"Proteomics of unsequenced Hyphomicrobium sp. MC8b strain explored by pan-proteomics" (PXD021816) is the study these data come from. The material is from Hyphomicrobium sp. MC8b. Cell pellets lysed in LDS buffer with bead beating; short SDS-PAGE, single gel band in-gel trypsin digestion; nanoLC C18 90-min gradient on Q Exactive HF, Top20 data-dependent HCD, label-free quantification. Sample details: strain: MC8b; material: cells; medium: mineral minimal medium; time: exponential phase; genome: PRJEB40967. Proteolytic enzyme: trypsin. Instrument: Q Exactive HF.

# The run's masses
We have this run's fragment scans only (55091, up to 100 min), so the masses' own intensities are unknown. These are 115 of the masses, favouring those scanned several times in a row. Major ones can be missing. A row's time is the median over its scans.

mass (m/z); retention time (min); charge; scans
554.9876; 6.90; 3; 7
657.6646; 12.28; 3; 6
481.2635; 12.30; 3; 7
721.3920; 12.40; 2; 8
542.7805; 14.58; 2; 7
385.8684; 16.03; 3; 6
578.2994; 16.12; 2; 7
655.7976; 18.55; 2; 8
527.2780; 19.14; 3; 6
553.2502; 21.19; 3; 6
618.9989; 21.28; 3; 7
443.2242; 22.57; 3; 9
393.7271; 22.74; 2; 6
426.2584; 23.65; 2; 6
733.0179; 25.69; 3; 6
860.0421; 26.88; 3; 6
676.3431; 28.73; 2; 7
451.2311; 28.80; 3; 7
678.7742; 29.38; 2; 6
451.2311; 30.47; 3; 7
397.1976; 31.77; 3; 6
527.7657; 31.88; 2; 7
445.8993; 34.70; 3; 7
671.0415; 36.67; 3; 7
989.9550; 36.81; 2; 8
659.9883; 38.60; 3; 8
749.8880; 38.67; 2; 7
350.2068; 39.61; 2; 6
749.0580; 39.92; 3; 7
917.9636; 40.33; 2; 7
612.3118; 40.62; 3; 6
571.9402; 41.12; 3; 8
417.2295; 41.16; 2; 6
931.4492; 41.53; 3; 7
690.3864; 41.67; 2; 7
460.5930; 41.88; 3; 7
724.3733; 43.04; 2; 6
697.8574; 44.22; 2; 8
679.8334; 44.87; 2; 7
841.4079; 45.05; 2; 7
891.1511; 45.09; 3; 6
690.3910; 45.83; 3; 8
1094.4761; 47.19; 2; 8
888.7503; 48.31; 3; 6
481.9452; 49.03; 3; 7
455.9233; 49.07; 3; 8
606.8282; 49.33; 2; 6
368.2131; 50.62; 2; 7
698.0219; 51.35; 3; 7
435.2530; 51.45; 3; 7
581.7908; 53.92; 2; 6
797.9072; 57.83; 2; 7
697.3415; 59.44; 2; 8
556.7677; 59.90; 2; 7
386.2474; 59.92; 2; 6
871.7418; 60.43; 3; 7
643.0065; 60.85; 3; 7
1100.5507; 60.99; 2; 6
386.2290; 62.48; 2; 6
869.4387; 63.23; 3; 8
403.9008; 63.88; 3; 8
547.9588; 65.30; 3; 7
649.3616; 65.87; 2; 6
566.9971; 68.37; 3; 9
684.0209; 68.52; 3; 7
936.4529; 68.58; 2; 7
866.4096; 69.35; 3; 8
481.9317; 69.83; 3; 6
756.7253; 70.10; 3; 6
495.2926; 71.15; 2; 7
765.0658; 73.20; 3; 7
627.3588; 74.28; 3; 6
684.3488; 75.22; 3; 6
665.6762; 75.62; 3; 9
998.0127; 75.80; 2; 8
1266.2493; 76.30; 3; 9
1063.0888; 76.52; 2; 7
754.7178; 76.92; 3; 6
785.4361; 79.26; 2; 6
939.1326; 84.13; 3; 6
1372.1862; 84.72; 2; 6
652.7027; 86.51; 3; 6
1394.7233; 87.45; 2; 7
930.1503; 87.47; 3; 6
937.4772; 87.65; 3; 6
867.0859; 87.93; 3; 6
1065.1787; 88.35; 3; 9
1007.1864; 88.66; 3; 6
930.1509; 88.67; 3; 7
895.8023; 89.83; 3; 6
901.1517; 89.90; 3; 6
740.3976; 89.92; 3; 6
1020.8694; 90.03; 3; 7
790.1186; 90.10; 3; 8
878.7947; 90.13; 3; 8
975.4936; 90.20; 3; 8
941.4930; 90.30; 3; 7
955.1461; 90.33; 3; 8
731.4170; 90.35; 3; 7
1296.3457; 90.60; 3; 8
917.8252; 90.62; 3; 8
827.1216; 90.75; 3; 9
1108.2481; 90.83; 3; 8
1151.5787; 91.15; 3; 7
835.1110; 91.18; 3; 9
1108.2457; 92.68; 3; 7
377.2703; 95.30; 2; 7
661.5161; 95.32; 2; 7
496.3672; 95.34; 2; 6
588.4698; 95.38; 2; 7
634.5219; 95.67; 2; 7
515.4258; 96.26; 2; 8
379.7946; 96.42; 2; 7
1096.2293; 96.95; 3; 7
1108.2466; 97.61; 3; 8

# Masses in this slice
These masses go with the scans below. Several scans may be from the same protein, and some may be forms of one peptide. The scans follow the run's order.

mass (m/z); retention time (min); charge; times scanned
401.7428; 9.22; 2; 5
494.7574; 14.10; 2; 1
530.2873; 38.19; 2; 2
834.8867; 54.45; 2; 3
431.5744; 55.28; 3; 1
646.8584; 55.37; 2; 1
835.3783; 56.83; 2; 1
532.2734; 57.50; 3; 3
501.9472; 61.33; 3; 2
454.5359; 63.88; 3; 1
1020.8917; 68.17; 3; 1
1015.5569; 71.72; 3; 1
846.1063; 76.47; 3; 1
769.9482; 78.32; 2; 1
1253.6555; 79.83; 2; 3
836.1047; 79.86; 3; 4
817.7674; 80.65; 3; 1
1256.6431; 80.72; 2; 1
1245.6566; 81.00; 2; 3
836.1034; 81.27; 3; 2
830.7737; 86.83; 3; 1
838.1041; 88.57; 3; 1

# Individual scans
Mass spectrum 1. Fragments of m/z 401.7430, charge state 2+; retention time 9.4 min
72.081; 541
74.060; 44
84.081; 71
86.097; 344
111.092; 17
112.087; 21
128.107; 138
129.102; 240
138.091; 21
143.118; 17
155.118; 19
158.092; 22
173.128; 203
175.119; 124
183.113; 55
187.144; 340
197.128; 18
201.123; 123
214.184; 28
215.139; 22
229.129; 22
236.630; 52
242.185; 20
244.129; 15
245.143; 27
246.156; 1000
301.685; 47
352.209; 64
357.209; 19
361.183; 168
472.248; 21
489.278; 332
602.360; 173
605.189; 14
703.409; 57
Annotation: 175.119 = y1, 246.156 = y2, 361.183 = y3, 489.278 = y4, 245.143 = y4++, 602.360 = y5, 301.685 = y5++, 703.409 = y6, 352.209 = y6++, 201.123 = b2, 158.092 = y1-NH3, 229.129 = y2-NH3, 472.248 = y4-NH3, 236.630 = y4-NH3++, 183.113 = b2-H2O, 173.128 = a2, 187.144 = int(TI-CO), 197.128 = int(TI-H2O), 215.139 = int(TI), 242.185 = int(IK), 244.129 = int(KD), 72.081 = Imm-V, 74.060 = Imm-T, 84.081 = Imm-K-NH3, 86.097 = Imm-L/I, 112.087 = Imm-R-NH3
Rank 1: VTIKDAR [99%]

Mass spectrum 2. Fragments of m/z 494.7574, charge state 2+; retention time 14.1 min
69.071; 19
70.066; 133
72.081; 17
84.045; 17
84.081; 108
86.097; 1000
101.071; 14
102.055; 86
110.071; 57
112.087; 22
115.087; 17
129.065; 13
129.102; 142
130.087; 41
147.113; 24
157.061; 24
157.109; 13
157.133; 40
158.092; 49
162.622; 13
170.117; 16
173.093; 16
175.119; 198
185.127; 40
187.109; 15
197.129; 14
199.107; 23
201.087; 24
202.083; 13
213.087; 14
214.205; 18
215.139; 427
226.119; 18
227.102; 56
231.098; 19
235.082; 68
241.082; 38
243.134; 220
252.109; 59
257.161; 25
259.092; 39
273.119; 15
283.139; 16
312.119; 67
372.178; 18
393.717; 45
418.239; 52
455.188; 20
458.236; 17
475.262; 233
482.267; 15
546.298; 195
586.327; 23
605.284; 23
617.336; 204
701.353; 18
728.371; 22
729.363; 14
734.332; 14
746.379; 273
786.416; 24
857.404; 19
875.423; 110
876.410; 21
Annotation: 175.119 = y1, 617.336 = y5, 746.379 = y6, 875.423 = y7, 243.134 = b2, 372.178 = b3, 157.109 = y1-H2O, 158.092 = y1-NH3, 728.371 = y6-H2O, 857.404 = y7-H2O, 215.139 = a2, 213.087 = int(ET-H2O), 231.098 = int(ET), 241.082 = int(EE-H2O), 259.092 = int(EE), 84.045 = Imm-E-H2O, 86.097 = Imm-L/I, 102.055 = Imm-E, 112.087 = Imm-R-NH3
Rank 1: IEETNLNR [60%]

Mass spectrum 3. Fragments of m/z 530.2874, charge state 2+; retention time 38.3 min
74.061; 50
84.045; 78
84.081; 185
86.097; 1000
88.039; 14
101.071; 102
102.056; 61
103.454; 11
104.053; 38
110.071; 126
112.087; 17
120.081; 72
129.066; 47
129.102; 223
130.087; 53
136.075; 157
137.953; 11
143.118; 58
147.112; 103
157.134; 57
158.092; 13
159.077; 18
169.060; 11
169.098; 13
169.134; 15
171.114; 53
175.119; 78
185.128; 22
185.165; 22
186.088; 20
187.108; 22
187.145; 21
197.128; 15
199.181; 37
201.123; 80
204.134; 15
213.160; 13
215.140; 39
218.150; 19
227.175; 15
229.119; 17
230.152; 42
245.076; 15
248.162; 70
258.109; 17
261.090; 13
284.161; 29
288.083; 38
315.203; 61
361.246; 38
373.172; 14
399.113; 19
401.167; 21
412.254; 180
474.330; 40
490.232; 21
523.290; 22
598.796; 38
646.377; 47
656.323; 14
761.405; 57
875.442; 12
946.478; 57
Annotation: 147.112 = y1, 248.162 = y2, 361.246 = y3, 474.330 = y4, 646.377 = y6, 761.405 = y7, 946.478 = y9, 171.114 = b2, 129.102 = y1-H2O, 130.087 = y1-NH3, 230.152 = y2-H2O, 143.118 = a2, 158.092 = int(GQ-CO), 186.088 = int(GQ), 187.145 = int(LT-CO), 197.128 = int(LT-H2O), 199.181 = int(LL-CO), 201.123 = int(DL-CO), 215.140 = int(LT), 227.175 = int(LL), 229.119 = int(DL), 288.083 = int(DGD), 401.167 = int(DGDL), 74.061 = Imm-T, 84.045 = Imm-Q-NH3, 84.081 = Imm-K-NH3, 86.097 = Imm-L/I, 88.039 = Imm-D, 101.071 = Imm-Q
Rank 1: IGQDGDLLTK [99%]

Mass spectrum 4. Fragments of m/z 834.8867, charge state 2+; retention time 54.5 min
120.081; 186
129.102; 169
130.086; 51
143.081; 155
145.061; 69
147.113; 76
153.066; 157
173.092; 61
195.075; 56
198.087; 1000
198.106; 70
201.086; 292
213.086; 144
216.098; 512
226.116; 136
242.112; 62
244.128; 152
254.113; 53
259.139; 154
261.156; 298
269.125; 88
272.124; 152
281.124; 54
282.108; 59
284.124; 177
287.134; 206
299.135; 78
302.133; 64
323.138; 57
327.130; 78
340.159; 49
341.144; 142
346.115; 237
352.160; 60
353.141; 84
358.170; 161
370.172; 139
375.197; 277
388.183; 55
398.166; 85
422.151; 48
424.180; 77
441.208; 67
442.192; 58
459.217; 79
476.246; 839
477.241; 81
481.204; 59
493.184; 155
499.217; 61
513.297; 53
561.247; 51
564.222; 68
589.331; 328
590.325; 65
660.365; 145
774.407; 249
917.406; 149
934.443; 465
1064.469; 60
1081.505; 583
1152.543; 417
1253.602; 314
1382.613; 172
Annotation: 147.113 = y1, 261.156 = y2, 375.197 = y3, 476.246 = y4, 589.331 = y5, 660.365 = y6, 774.407 = y7, 934.443 = y8, 1081.505 = y9, 1152.543 = y10, 1253.602 = y11, 145.061 = b2, 216.098 = b3, 287.134 = b4, 129.102 = y1-H2O, 130.086 = y1-NH3, 244.128 = y2-NH3, 358.170 = y3-NH3, 459.217 = y4-NH3, 917.406 = y8-NH3, 1064.469 = y9-NH3, 198.087 = b3-H2O, 269.125 = b4-H2O, 398.166 = b5-H2O, 499.217 = b6-H2O, 259.139 = a4, 143.081 = int(AA), 173.092 = int(TA), 201.086 = int(AE), 254.113 = int(AAE-H2O), 272.124 = int(AAE), 284.124 = int(AET-H2O), 302.133 = int(AET), 346.115 = int(C[+57.0215]NA), 422.151 = int(FC[+57.0215]N), 493.184 = int(AFC[+57.0215]N), 120.081 = Imm-F
Rank 1: GSAAETAFC[+57.0215]NALTNNK [99%]

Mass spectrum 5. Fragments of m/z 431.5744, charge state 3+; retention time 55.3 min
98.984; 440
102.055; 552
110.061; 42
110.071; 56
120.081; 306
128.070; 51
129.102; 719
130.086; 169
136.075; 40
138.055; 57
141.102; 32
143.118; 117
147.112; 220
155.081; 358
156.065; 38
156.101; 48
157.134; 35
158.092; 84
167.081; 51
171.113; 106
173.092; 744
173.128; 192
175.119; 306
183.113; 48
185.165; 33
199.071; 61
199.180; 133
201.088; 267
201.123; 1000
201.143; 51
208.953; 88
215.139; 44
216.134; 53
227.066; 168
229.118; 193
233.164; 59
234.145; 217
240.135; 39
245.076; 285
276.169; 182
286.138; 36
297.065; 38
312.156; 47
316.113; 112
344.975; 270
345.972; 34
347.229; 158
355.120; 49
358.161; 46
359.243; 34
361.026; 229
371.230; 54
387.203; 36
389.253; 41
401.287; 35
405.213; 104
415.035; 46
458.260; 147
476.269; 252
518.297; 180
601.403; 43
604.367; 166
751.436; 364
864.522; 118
Annotation: 147.112 = y1, 234.145 = y2, 347.229 = y3, 476.269 = y4, 604.367 = y5, 751.436 = y6, 864.522 = y7, 201.088 = b2, 316.113 = b3, 129.102 = y1-H2O, 130.086 = y1-NH3, 216.134 = y2-H2O, 458.260 = y4-H2O, 173.092 = a2, 358.161 = int(EDI), 371.230 = int(KEL), 387.203 = int(FKE-H2O), 389.253 = int(IFK), 405.213 = int(FKE), 518.297 = int(IFKE), 102.055 = Imm-E, 120.081 = Imm-F
Rank 1: AEDIIFKELSK [99%]

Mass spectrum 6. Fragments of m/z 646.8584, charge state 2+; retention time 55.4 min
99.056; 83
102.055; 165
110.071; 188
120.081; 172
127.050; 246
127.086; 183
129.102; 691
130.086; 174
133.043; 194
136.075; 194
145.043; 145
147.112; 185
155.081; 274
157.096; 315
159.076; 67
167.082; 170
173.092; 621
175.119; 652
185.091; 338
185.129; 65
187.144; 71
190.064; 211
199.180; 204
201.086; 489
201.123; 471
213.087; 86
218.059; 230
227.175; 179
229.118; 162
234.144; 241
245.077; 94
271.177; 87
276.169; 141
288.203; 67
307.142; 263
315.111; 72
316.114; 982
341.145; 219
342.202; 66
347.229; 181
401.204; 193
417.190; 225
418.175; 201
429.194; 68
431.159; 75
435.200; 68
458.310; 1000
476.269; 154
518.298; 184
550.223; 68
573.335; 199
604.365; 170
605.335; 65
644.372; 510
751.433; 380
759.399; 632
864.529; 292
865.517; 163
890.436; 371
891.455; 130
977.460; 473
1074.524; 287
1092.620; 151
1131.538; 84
The same neutral mass as scan 5, at another charge and at about the same time. Recurring here: scan 5's b2, b3, y1, y2, y3, y4, y5 and y6.
Annotation: 147.112 = y1, 234.144 = y2, 347.229 = y3, 476.269 = y4, 604.365 = y5, 751.433 = y6, 1092.620 = y9, 201.086 = b2, 316.114 = b3, 429.194 = b4, 129.102 = y1-H2O, 130.086 = y1-NH3, 173.092 = a2, 401.204 = a4, 342.202 = int(DII), 518.298 = int(IFKE), 102.055 = Imm-E, 120.081 = Imm-F
Rank 1: AEDIIFKELSK [99%]

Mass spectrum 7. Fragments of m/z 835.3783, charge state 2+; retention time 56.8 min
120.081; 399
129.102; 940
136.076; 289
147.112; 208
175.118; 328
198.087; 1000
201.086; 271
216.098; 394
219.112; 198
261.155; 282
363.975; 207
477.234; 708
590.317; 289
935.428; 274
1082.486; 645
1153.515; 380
Compared with scan 4, the neutral mass is about 0.98 Da heavier. The peaks in common include scan 4's b3, y1 and y2. Shifted by that mass: that scan's y4 to 477.234, y5 to 590.317, y8 to 935.428, y9 to 1082.486, y10 to 1153.515.
Annotation: 147.112 = y1, 261.155 = y2, 477.234 = y4, 590.317 = y5, 935.428 = y8, 1082.486 = y9, 1153.515 = y10, 216.098 = b3, 129.102 = y1-H2O, 198.087 = b3-H2O, 201.086 = int(AE), 219.112 = int(AF), 120.081 = Imm-F
Rank 1: GSAAETAFC[+57.0215]NALTN[+0.9840]NK [90%]; GSAAETAFC[+57.0215]NALTNN[+0.9840]K [10%]

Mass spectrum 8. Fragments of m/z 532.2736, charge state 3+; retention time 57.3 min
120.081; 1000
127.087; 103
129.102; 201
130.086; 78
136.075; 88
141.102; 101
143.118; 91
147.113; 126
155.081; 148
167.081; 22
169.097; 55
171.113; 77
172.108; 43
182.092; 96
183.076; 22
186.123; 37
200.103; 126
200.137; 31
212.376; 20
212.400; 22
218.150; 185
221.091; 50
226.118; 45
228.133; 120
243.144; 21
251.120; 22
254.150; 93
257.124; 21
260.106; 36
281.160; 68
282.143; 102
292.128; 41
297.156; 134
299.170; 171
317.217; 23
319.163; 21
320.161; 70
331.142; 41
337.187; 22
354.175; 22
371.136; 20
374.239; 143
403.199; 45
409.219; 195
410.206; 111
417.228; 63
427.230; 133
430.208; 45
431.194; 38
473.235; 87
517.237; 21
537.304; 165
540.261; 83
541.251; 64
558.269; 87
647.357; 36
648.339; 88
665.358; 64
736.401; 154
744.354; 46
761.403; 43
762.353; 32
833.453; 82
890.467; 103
Annotation: 147.113 = y1, 218.150 = y2, 317.217 = y3, 374.239 = y4, 537.304 = y5, 665.358 = y6, 736.401 = y7, 833.453 = y8, 417.228 = y8++, 890.467 = y9, 200.103 = b2, 299.170 = b3, 427.230 = b4, 558.269 = b5, 762.353 = b7, 129.102 = y1-H2O, 130.086 = y1-NH3, 200.137 = y2-H2O, 648.339 = y6-NH3, 182.092 = b2-H2O, 183.076 = b2-NH3, 281.160 = b3-H2O, 282.143 = b3-NH3, 409.219 = b4-H2O, 410.206 = b4-NH3, 540.261 = b5-H2O, 541.251 = b5-NH3, 744.354 = b7-H2O, 172.108 = a2, 127.087 = int(GP-CO), 141.102 = int(PA-CO), 143.118 = int(AV-CO), 155.081 = int(GP), 169.097 = int(PA), 171.113 = int(AV), 221.091 = int(YG), 226.118 = int(GPA), 228.133 = int(VQ), 260.106 = int(QM), 292.128 = int(QY), 297.156 = int(PAQ), 320.161 = int(YGV), 354.175 = int(GPAQ), 430.208 = int(AVQM), 517.237 = int(PAQYG), 120.081 = Imm-F, 136.075 = Imm-Y
Rank 1: QAVQMFGPAQYGVAK [99%]

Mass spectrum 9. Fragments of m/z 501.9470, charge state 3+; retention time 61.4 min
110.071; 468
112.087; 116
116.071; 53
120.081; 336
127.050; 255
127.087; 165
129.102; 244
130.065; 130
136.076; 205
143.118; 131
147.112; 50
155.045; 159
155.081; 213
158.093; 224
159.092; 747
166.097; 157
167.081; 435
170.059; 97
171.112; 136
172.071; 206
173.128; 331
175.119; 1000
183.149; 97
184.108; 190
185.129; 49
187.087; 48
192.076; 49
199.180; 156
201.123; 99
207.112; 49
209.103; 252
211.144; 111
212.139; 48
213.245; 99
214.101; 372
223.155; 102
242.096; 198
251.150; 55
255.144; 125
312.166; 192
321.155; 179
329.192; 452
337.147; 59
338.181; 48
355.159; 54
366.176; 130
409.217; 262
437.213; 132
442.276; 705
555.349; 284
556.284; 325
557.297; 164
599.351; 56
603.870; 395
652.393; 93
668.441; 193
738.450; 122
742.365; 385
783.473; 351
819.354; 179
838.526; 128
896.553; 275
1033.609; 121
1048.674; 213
Annotation: 175.119 = y1, 329.192 = y3, 442.276 = y4, 668.441 = y6, 783.473 = y7, 896.553 = y8, 1033.609 = y9, 172.071 = b2, 158.093 = y1-NH3, 255.144 = y2-NH3, 312.166 = y3-NH3, 155.045 = b2-NH3, 819.354 = b8-NH3, 366.176 = int(HID), 437.213 = int(EVAH), 110.071 = Imm-H, 112.087 = Imm-R-NH3
Rank 1: GNEVAHIDLIIGPR [99%]

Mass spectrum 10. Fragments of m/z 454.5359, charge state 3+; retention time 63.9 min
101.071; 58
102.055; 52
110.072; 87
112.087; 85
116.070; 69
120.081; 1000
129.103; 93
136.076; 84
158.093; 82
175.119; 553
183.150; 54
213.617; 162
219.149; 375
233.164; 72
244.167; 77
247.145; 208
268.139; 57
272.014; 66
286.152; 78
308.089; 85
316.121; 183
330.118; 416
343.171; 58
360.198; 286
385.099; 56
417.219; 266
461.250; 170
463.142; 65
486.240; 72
Annotation: none made
Rank 1: not identified

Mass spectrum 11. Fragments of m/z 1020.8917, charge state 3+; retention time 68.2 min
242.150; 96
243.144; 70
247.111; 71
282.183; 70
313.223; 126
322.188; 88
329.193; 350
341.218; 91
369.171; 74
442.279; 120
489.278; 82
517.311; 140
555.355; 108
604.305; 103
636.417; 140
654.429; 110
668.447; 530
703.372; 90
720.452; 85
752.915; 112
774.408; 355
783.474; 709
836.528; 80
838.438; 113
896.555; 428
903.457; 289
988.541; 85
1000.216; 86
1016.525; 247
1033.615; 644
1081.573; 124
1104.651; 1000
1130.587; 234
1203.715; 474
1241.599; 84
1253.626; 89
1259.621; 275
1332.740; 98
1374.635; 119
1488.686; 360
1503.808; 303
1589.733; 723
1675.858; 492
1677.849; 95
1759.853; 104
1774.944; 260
Against scan 9, the neutral mass is about 1556.83 Da heavier. The peaks in common include scan 9's y3, y4, y6, y7, y8 and y9.
Annotation: 329.193 = y3, 442.279 = y4, 668.447 = y6, 783.474 = y7, 896.555 = y8, 1033.615 = y9, 517.311 = y9++, 1104.651 = y10, 1203.715 = y11, 1332.740 = y12, 1503.808 = y14, 1675.858 = y16, 838.438 = y16++, 1774.944 = y17, 1130.587 = y22++, 313.223 = b3, 555.355 = b5, 654.429 = b6, 636.417 = b6-H2O, 836.528 = b8-CH4SO, 243.144 = int(NK), 247.111 = int(VM[+15.9949]), 322.188 = int(AHI)
Rank 1: AKINKVM[+15.9949]VGESLVGDGNEVAHIDLIIGPR [99%]

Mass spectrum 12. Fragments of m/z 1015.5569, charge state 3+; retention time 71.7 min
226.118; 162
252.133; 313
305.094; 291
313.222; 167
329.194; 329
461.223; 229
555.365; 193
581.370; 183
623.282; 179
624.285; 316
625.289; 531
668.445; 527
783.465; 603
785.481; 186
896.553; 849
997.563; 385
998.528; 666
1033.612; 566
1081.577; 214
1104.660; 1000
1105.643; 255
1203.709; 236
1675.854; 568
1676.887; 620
Compared with scan 11, this peptide measures about 16.00 Da lighter. Shared peaks include scan 11's y3, y6, y7, y8, y9, y10, y11 and y16.
Annotation: 329.194 = y3, 668.445 = y6, 783.465 = y7, 896.553 = y8, 1033.612 = y9, 1104.660 = y10, 1203.709 = y11, 1675.854 = y16, 313.222 = b3, 555.365 = b5, 785.481 = b7
Rank 1: AKINKVMVGESLVGDGNEVAHIDLIIGPR [90%]

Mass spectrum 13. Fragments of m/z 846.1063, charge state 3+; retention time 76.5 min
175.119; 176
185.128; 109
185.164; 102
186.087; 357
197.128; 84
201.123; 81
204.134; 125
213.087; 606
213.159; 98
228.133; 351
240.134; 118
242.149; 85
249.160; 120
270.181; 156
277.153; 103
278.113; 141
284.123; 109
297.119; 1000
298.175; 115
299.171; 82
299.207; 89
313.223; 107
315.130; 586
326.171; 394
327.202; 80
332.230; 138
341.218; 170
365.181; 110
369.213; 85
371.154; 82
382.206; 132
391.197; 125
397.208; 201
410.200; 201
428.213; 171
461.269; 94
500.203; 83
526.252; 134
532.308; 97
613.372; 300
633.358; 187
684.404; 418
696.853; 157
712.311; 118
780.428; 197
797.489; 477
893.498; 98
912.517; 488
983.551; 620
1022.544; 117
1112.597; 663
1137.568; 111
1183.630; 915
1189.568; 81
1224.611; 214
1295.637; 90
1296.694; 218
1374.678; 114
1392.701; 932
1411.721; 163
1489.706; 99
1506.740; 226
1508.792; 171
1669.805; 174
Annotation: 204.134 = y2, 332.230 = y3, 461.269 = y4, 532.308 = y5, 633.358 = y6, 780.428 = y7, 893.498 = y8, 1022.544 = y9, 1137.568 = y10, 1224.611 = y11, 1295.637 = y12, 1392.701 = y13, 696.853 = y13++, 1506.740 = y14, 1669.805 = y15, 315.130 = b3, 428.213 = b4, 382.206 = y7-NH3++, 1374.678 = y13-H2O, 1489.706 = y14-NH3, 297.119 = b3-H2O, 410.200 = b4-H2O, 228.133 = int(VAG), 270.181 = int(GVI), 299.171 = int(GQL), 327.202 = int(VAGV), 341.218 = int(QLV), 371.154 = int(PASD), 391.197 = int(IYN)
Rank 1: EGQLVAGVIYNPASDELFTAEKGK [99%]

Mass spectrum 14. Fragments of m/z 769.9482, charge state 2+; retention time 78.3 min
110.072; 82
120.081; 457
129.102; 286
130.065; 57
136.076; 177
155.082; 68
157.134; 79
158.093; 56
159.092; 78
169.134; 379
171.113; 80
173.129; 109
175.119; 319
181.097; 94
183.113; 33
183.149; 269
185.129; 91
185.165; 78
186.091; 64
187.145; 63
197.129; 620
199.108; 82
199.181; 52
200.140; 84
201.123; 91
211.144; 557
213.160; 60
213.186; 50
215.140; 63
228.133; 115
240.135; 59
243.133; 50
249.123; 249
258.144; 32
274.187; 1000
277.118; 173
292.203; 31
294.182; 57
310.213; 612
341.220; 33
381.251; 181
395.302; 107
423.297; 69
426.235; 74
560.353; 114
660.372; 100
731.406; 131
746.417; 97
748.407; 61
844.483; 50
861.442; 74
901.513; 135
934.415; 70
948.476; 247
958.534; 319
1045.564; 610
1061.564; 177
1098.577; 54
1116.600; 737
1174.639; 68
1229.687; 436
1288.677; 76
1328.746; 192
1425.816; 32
Annotation: 175.119 = y1, 274.187 = y2, 660.372 = y6, 731.406 = y7, 844.483 = y8, 901.513 = y9, 958.534 = y10, 1045.564 = y11, 1116.600 = y12, 1229.687 = y13, 1328.746 = y14, 1425.816 = y15, 211.144 = b2, 310.213 = b3, 423.297 = b4, 158.093 = y1-NH3, 292.203 = b3-H2O, 183.149 = a2, 395.302 = a4, 157.134 = int(IA-CO), 169.134 = int(PV-CO), 171.113 = int(GL), 173.129 = int(SI-CO), 183.113 = int(SI-H2O), 185.129 = int(IA), 185.165 = int(VI-CO), 197.129 = int(PV), 201.123 = int(SI), 213.160 = int(VI), 228.133 = int(GGL), 381.251 = int(PVIA)
Rank 1: IPVIASGGLASIADVR [99%]

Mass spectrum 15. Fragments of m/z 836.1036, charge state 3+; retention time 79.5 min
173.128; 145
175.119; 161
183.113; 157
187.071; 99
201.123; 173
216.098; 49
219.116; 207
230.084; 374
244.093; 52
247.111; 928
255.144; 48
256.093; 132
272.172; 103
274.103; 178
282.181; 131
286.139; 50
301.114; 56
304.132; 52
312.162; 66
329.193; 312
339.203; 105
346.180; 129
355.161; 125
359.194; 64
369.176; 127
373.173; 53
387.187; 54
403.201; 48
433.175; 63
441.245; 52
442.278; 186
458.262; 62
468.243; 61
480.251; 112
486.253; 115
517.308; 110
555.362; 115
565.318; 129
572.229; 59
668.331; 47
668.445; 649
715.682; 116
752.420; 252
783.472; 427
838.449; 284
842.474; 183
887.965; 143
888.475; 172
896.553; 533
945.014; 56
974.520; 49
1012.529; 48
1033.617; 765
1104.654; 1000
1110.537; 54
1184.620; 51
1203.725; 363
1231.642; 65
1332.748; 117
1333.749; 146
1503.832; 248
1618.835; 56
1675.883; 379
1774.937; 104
Compared with scan 11, the neutral mass is about 554.36 Da lighter. Recurring here: scan 11's y9++, y10, y11, y12, y14, y16, y16++ and y17.
Annotation: 175.119 = y1, 272.172 = y2, 329.193 = y3, 442.278 = y4, 555.362 = y5, 668.445 = y6, 783.472 = y7, 896.553 = y8, 1033.617 = y9, 517.308 = y9++, 1104.654 = y10, 1203.725 = y11, 1332.748 = y12, 1503.832 = y14, 752.420 = y14++, 1675.883 = y16, 838.449 = y16++, 1774.937 = y17, 887.965 = y17++, 247.111 = b2, 346.180 = b3, 403.201 = b4, 255.144 = y2-NH3, 312.162 = y3-NH3, 183.113 = b2-CH4SO, 282.181 = b3-CH4SO, 339.203 = b4-CH4SO, 468.243 = b5-CH4SO, 1110.537 = b12-CH4SO, 219.116 = a2, 173.128 = int(SL-CO), 187.071 = int(GE), 201.123 = int(SL), 216.098 = int(NE-CO), 244.093 = int(NE), 256.093 = int(GES-H2O), 274.103 = int(GES), 286.139 = int(VGE), 301.114 = int(GNE), 304.132 = int(M[+15.9949]VG), 373.173 = int(VGES), 387.187 = int(GESL), 433.175 = int(M[+15.9949]VGE), 1333.749 = y12 M+1
Rank 1: VM[+15.9949]VGESLVGDGNEVAHIDLIIGPR [99%]

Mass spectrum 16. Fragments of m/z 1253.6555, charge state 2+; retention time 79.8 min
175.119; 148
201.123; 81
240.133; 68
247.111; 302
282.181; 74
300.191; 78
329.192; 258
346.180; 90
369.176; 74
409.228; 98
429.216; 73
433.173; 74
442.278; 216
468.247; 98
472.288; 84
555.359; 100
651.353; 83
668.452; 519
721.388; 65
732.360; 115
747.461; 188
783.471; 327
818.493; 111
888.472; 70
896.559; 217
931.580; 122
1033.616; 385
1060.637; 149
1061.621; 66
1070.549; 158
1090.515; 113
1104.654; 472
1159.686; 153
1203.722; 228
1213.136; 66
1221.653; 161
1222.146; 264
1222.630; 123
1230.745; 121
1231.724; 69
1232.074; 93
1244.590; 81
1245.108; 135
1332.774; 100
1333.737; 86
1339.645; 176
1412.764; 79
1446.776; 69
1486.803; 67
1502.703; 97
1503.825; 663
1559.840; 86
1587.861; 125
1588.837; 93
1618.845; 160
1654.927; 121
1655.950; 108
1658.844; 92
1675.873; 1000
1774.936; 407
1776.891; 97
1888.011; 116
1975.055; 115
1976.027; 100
Same neutral mass as scan 15, at another charge and at about the same time. Recurring here: scan 15's y8, y9, y10, y11, y12, y14, y16 and y17.
Annotation: 175.119 = y1, 329.192 = y3, 442.278 = y4, 555.359 = y5, 668.452 = y6, 783.471 = y7, 896.559 = y8, 1033.616 = y9, 1104.654 = y10, 1203.722 = y11, 1332.774 = y12, 1503.825 = y14, 1618.845 = y15, 1675.873 = y16, 1774.936 = y17, 1888.011 = y18, 1975.055 = y19, 247.111 = b2, 346.180 = b3, 732.360 = b7, 1486.803 = y14-NH3, 1658.844 = y16-NH3, 282.181 = b3-CH4SO, 468.247 = b5-CH4SO, 1221.653 = prec-CH4SO++, 201.123 = int(SL), 300.191 = int(SLV), 433.173 = int(M[+15.9949]VGE), 1222.146 = prec-CH4SO++ M+1
Rank 1: VM[+15.9949]VGESLVGDGNEVAHIDLIIGPR [99%]

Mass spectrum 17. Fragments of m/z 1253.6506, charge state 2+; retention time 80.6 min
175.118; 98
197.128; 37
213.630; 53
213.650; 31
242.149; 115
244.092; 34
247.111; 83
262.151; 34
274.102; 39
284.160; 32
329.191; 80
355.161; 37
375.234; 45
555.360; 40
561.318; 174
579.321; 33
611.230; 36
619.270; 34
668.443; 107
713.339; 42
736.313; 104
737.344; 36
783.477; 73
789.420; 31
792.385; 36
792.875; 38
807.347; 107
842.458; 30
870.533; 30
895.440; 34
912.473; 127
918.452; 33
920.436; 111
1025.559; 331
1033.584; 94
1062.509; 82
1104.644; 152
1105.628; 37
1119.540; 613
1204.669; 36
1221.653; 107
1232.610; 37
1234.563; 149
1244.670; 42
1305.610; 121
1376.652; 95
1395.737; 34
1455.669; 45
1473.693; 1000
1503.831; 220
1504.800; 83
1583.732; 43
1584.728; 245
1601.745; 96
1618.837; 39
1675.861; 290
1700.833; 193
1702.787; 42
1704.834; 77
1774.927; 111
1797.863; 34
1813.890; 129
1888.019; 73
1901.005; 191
The same neutral mass as scan 15, at another charge. Recurring here: that scan's y3, y5, y6, y7, y10, y14, y16 and y17.
Annotation: 175.118 = y1, 329.191 = y3, 555.360 = y5, 668.443 = y6, 783.477 = y7, 1104.644 = y10, 1503.831 = y14, 1618.837 = y15, 1675.861 = y16, 1774.927 = y17, 1888.019 = y18, 247.111 = b2, 619.270 = b6, 1473.693 = b15, 1455.669 = b15-H2O, 1221.653 = prec-CH4SO++, 1244.670 = prec-H2O++, 274.102 = int(GES)
Rank 1: VM[+15.9949]VGESLVGDGNEVAHIDLIIGPR [99%]

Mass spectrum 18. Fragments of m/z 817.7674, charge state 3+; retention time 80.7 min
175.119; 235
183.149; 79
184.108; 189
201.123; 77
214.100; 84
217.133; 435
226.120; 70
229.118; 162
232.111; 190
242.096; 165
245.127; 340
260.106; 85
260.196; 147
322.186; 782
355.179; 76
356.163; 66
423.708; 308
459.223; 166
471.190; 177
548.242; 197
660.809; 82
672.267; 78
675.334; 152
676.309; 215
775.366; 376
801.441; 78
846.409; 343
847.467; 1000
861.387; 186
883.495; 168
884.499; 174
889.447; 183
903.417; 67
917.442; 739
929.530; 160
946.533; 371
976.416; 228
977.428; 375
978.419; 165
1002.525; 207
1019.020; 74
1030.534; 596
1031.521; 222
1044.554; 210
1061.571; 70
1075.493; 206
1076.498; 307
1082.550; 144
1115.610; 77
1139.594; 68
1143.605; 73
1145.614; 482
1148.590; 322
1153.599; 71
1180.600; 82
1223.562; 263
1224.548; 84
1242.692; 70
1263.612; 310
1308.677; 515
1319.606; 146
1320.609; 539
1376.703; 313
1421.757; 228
Annotation: 260.196 = y2, 929.530 = y8, 1044.554 = y9, 1145.614 = y10, 1308.677 = y11, 1421.757 = y12, 548.242 = b4, 676.309 = b6, 775.366 = b7, 846.409 = b8, 423.708 = b8++, 917.442 = b9, 459.223 = b9++, 1030.534 = b10, 1143.605 = b11, 1139.594 = y21-NH3++, 889.447 = a9, 1115.610 = a11
Rank 1: RFEDAGVAAIIYTDIERDGVLK [99%]

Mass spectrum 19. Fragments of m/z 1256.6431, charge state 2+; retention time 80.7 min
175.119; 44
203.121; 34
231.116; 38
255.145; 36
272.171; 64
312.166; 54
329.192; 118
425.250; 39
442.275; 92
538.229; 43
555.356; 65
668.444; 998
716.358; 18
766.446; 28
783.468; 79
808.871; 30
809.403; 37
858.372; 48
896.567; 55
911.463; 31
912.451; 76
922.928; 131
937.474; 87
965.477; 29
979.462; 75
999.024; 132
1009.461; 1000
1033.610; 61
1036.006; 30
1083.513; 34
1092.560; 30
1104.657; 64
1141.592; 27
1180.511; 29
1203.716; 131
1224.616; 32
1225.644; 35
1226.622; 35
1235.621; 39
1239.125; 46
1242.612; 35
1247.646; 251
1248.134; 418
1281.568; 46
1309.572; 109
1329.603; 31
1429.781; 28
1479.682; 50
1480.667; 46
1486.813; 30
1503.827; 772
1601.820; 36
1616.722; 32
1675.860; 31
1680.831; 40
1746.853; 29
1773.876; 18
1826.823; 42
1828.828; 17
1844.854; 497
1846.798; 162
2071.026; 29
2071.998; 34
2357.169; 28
Against scan 16, this peptide measures about 5.98 Da heavier. The peaks in common include that scan's y6, y7, y8, y9, y10, y11, y14 and y16.
Annotation: 175.119 = y1, 272.171 = y2, 329.192 = y3, 442.275 = y4, 555.356 = y5, 668.444 = y6, 783.468 = y7, 896.567 = y8, 1033.610 = y9, 1104.657 = y10, 1203.716 = y11, 1503.827 = y14, 1675.860 = y16, 1141.592 = y22++, 231.116 = b2, 538.229 = b5, 1009.461 = b10, 1180.511 = b12, 1309.572 = b13, 1479.682 = b15, 1616.722 = b16, 808.871 = b16++, 1844.854 = b18, 922.928 = b18++, 979.462 = b19++, 2071.026 = b20, 1036.006 = b20++, 1092.560 = b21++, 255.145 = y2-NH3, 312.166 = y3-NH3, 425.250 = y4-NH3, 766.446 = y7-NH3, 1429.781 = y13-NH3, 1486.813 = y14-NH3, 1601.820 = y15-NH3, 1826.823 = b18-H2O, 203.121 = a2, 1281.568 = a13, 1247.646 = prec-H2O++, 1248.134 = prec-NH3++
Rank 1: VMVGESLVGDGNEVAHIDLIIGPR, carrying a sodium ion in place of a proton (+21.982 Da) at an undetermined site [90%]

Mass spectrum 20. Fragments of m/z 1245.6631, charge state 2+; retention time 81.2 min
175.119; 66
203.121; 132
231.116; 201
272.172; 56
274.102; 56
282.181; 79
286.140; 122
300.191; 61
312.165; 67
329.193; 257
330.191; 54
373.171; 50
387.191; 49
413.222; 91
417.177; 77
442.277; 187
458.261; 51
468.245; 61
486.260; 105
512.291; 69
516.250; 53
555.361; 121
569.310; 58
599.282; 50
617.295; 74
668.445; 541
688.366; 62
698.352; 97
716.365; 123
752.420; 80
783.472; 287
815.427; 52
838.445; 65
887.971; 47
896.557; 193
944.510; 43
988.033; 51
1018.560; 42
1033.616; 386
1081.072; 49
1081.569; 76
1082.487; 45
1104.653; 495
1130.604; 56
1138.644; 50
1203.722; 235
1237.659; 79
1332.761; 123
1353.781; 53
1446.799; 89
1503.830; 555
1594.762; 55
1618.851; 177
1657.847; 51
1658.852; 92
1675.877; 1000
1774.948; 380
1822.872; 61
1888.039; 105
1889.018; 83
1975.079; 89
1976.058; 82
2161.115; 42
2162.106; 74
Relative to scan 17, the neutral mass is about 15.97 Da lighter. Shared peaks include scan 17's y6, y7, y10, y14, y15, y16, y17 and y18.
Annotation: 175.119 = y1, 272.172 = y2, 329.193 = y3, 442.277 = y4, 555.361 = y5, 668.445 = y6, 783.472 = y7, 896.557 = y8, 1033.616 = y9, 1104.653 = y10, 1203.722 = y11, 1332.761 = y12, 1446.799 = y13, 1503.830 = y14, 752.420 = y14++, 1618.851 = y15, 1675.877 = y16, 838.445 = y16++, 1774.948 = y17, 887.971 = y17++, 1888.039 = y18, 944.510 = y18++, 1975.079 = y19, 988.033 = y19++, 2161.115 = y21, 1081.072 = y21++, 1130.604 = y22++, 231.116 = b2, 330.191 = b3, 516.250 = b5, 716.365 = b7, 815.427 = b8, 1594.762 = b16, 1822.872 = b18, 2162.106 = b21, 1081.569 = b21++, 312.165 = y3-NH3, 1657.847 = y16-H2O, 1658.852 = y16-NH3, 698.352 = b7-H2O, 203.121 = a2, 688.366 = a7, 274.102 = int(GES), 282.181 = int(SLV-H2O), 286.140 = int(VGE), 300.191 = int(SLV), 373.171 = int(VGES), 417.177 = int(MVGE)
Rank 1: VMVGESLVGDGNEVAHIDLIIGPR [90%]

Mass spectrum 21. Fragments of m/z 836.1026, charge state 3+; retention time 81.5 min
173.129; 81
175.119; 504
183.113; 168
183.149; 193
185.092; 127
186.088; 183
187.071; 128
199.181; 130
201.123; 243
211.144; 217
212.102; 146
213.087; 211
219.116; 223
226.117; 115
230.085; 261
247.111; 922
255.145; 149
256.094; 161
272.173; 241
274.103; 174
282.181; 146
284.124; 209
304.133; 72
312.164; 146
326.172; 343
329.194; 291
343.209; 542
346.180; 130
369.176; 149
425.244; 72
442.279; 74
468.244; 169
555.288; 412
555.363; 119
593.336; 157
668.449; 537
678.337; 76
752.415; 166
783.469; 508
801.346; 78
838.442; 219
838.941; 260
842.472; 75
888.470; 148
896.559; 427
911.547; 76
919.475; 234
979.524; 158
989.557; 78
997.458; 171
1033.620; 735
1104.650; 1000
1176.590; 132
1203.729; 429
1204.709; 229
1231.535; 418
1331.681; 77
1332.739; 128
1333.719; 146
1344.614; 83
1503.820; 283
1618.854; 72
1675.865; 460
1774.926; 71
The same neutral mass as scan 17, in a different charge state. Shared peaks include that scan's y5, y6, y7, y10, y14, y15, y16 and y17.
Annotation: 175.119 = y1, 272.173 = y2, 329.194 = y3, 442.279 = y4, 555.363 = y5, 668.449 = y6, 783.469 = y7, 896.559 = y8, 1033.620 = y9, 1104.650 = y10, 1203.729 = y11, 1332.739 = y12, 1503.820 = y14, 752.415 = y14++, 1618.854 = y15, 1675.865 = y16, 838.442 = y16++, 1774.926 = y17, 247.111 = b2, 346.180 = b3, 255.145 = y2-NH3, 312.164 = y3-NH3, 425.244 = y4-NH3, 979.524 = y19-NH3++, 183.113 = b2-CH4SO, 282.181 = b3-CH4SO, 468.244 = b5-CH4SO, 219.116 = a2, 173.129 = int(SL-CO), 187.071 = int(GE), 201.123 = int(SL), 256.094 = int(GES-H2O), 274.103 = int(GES), 304.133 = int(M[+15.9949]VG), 838.941 = y16++ M+1
Rank 1: VM[+15.9949]VGESLVGDGNEVAHIDLIIGPR [99%]

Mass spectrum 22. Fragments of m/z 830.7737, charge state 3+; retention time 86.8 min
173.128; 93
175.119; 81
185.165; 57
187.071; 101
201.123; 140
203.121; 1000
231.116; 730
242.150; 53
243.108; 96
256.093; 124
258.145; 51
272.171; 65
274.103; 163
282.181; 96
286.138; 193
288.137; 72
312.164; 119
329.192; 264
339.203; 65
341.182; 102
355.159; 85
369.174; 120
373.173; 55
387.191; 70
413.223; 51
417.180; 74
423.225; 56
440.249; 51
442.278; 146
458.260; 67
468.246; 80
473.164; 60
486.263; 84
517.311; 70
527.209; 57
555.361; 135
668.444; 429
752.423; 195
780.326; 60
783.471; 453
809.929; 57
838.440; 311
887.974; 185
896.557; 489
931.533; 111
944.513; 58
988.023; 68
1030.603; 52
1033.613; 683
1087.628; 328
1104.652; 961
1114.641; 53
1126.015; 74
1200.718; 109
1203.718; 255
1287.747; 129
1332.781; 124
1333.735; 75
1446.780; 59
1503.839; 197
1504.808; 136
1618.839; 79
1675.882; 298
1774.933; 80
Same neutral mass as scan 20, at another charge, but 6 min later. Shared peaks include that scan's y14++, y15, y16, y16++, y17, y17++, y18++ and y19++.
Annotation: 175.119 = y1, 272.171 = y2, 329.192 = y3, 442.278 = y4, 555.361 = y5, 668.444 = y6, 783.471 = y7, 896.557 = y8, 1033.613 = y9, 517.311 = y9++, 1104.652 = y10, 1203.718 = y11, 1503.839 = y14, 752.423 = y14++, 1618.839 = y15, 809.929 = y15++, 1675.882 = y16, 838.440 = y16++, 1774.933 = y17, 887.974 = y17++, 944.513 = y18++, 988.023 = y19++, 231.116 = b2, 312.164 = y3-NH3, 1087.628 = y10-NH3, 203.121 = a2, 173.128 = int(SL-CO), 187.071 = int(GE), 201.123 = int(SL), 256.093 = int(GES-H2O), 274.103 = int(GES), 286.138 = int(VGE), 288.137 = int(MVG), 373.173 = int(VGES), 417.180 = int(MVGE)
Rank 1: VMVGESLVGDGNEVAHIDLIIGPR [99%]

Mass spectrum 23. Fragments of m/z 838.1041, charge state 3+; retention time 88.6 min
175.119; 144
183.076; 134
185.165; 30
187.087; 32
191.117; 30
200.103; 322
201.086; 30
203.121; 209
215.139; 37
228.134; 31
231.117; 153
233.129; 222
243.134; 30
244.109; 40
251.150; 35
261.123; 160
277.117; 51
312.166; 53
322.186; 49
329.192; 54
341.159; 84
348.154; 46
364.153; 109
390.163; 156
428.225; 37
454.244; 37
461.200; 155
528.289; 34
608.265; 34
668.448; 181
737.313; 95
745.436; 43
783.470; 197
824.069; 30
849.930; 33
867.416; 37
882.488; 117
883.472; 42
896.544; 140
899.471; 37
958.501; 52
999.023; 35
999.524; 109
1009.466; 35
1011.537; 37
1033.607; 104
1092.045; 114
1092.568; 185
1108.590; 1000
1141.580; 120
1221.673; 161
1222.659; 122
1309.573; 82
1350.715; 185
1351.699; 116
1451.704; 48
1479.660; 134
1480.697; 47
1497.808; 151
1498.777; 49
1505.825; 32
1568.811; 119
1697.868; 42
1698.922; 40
Same neutral mass as scan 19, at another charge, but 8 min later. A modification may sit on another residue here, which would move the fragments between the two sites. Recurring here: scan 19's b15, b21++, y1, y3, y6, y7, y9 and y22++.
Annotation: 175.119 = y1, 329.192 = y3, 668.448 = y6, 783.470 = y7, 896.544 = y8, 1033.607 = y9, 1697.868 = y16, 999.023 = y19++, 1092.045 = y21++, 1141.580 = y22++, 231.117 = b2, 1009.466 = b10, 1309.573 = b13, 1479.660 = b15, 1092.568 = b21++, 312.166 = y3-NH3, 203.121 = a2, 322.186 = int(AHI)
Rank 1: VMVGESLVGDGNEVAHIDLIIGPR + a sodium ion in place of a proton (+21.982 Da) (site open) [90%]

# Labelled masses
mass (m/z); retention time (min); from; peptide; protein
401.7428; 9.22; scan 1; VTIKDAR; 5,6,7,8-tetrahydromethanopterin hydro-lyase (N0B337)
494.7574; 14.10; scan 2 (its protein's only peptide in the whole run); IEETNLNR (uncertain); ThiF family protein (N0B4B8), if the peptide is right (rests on one peptide)
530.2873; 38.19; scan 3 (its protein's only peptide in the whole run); IGQDGDLLTK; Magnesium transport protein CorA (A0A1I7N3X2) (rests on one peptide)
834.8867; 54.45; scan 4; GSAAETAFC[+57.0215]NALTNNK; 5,6,7,8-tetrahydromethanopterin hydro-lyase (N0B337)
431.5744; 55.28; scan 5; AEDIIFKELSK; Inositol-1-monophosphatase (A0A1I7MZC6)
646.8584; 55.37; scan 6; AEDIIFKELSK; Inositol-1-monophosphatase (A0A1I7MZC6)
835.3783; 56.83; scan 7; GSAAETAFC[+57.0215]NALTN[+0.9840]NK (site uncertain); 5,6,7,8-tetrahydromethanopterin hydro-lyase (N0B337)
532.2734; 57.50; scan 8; QAVQMFGPAQYGVAK; 5,6,7,8-tetrahydromethanopterin hydro-lyase (N0B337)
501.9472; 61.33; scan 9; GNEVAHIDLIIGPR; 5,6,7,8-tetrahydromethanopterin hydro-lyase (N0B337)
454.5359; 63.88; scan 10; no label; -
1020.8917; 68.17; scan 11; AKINKVM[+15.9949]VGESLVGDGNEVAHIDLIIGPR; 5,6,7,8-tetrahydromethanopterin hydro-lyase (N0B337)
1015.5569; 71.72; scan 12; AKINKVMVGESLVGDGNEVAHIDLIIGPR; 5,6,7,8-tetrahydromethanopterin hydro-lyase (N0B337)
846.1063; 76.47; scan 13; EGQLVAGVIYNPASDELFTAEKGK; Inositol-1-monophosphatase (A0A1I7MZC6)
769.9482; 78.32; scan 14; IPVIASGGLASIADVR; hisA
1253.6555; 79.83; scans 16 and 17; VM[+15.9949]VGESLVGDGNEVAHIDLIIGPR; 5,6,7,8-tetrahydromethanopterin hydro-lyase (N0B337)
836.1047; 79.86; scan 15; VM[+15.9949]VGESLVGDGNEVAHIDLIIGPR; 5,6,7,8-tetrahydromethanopterin hydro-lyase (N0B337)
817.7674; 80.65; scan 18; RFEDAGVAAIIYTDIERDGVLK; hisA
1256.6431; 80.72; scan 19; VMVGESLVGDGNEVAHIDLIIGPR with a sodium ion in place of a proton (+21.982 Da); the site is not settled; 5,6,7,8-tetrahydromethanopterin hydro-lyase (N0B337)
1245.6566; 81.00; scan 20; VMVGESLVGDGNEVAHIDLIIGPR; 5,6,7,8-tetrahydromethanopterin hydro-lyase (N0B337)
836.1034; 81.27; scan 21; VM[+15.9949]VGESLVGDGNEVAHIDLIIGPR; 5,6,7,8-tetrahydromethanopterin hydro-lyase (N0B337)
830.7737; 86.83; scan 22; VMVGESLVGDGNEVAHIDLIIGPR; 5,6,7,8-tetrahydromethanopterin hydro-lyase (N0B337)
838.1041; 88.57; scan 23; VMVGESLVGDGNEVAHIDLIIGPR, carrying a sodium ion in place of a proton (+21.982 Da) at an undetermined site; 5,6,7,8-tetrahydromethanopterin hydro-lyase (N0B337)

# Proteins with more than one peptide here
- Scans 1, 4, 7, 8, 9, 11, 12, 15, 16, 17, 19, 20, 21, 22 and 23: 6 peptides of 5,6,7,8-tetrahydromethanopterin hydro-lyase (HYPDE_31273, N0B337, Hyphomicrobium denitrificans). These scans cover residues 2-46 and 72-93 of its 170 residues.
- Scans 5, 6 and 13: 2 peptides of Inositol-1-monophosphatase (SAMN04488557_0842, A0A1I7MZC6, Hyphomicrobium facile). These scans cover residues 50-60 and 111-134 of its 264 residues.
- Scans 14 and 18: 2 peptides of 1-(5-phosphoribosyl)-5-[(5-phosphoribosylamino)methylideneamino] imidazole-4-carboxamide isomerase (hisA, A0A1I7NT73, Hyphomicrobium facile). These scans cover residues 179-200 and 216-231 of its 267 residues.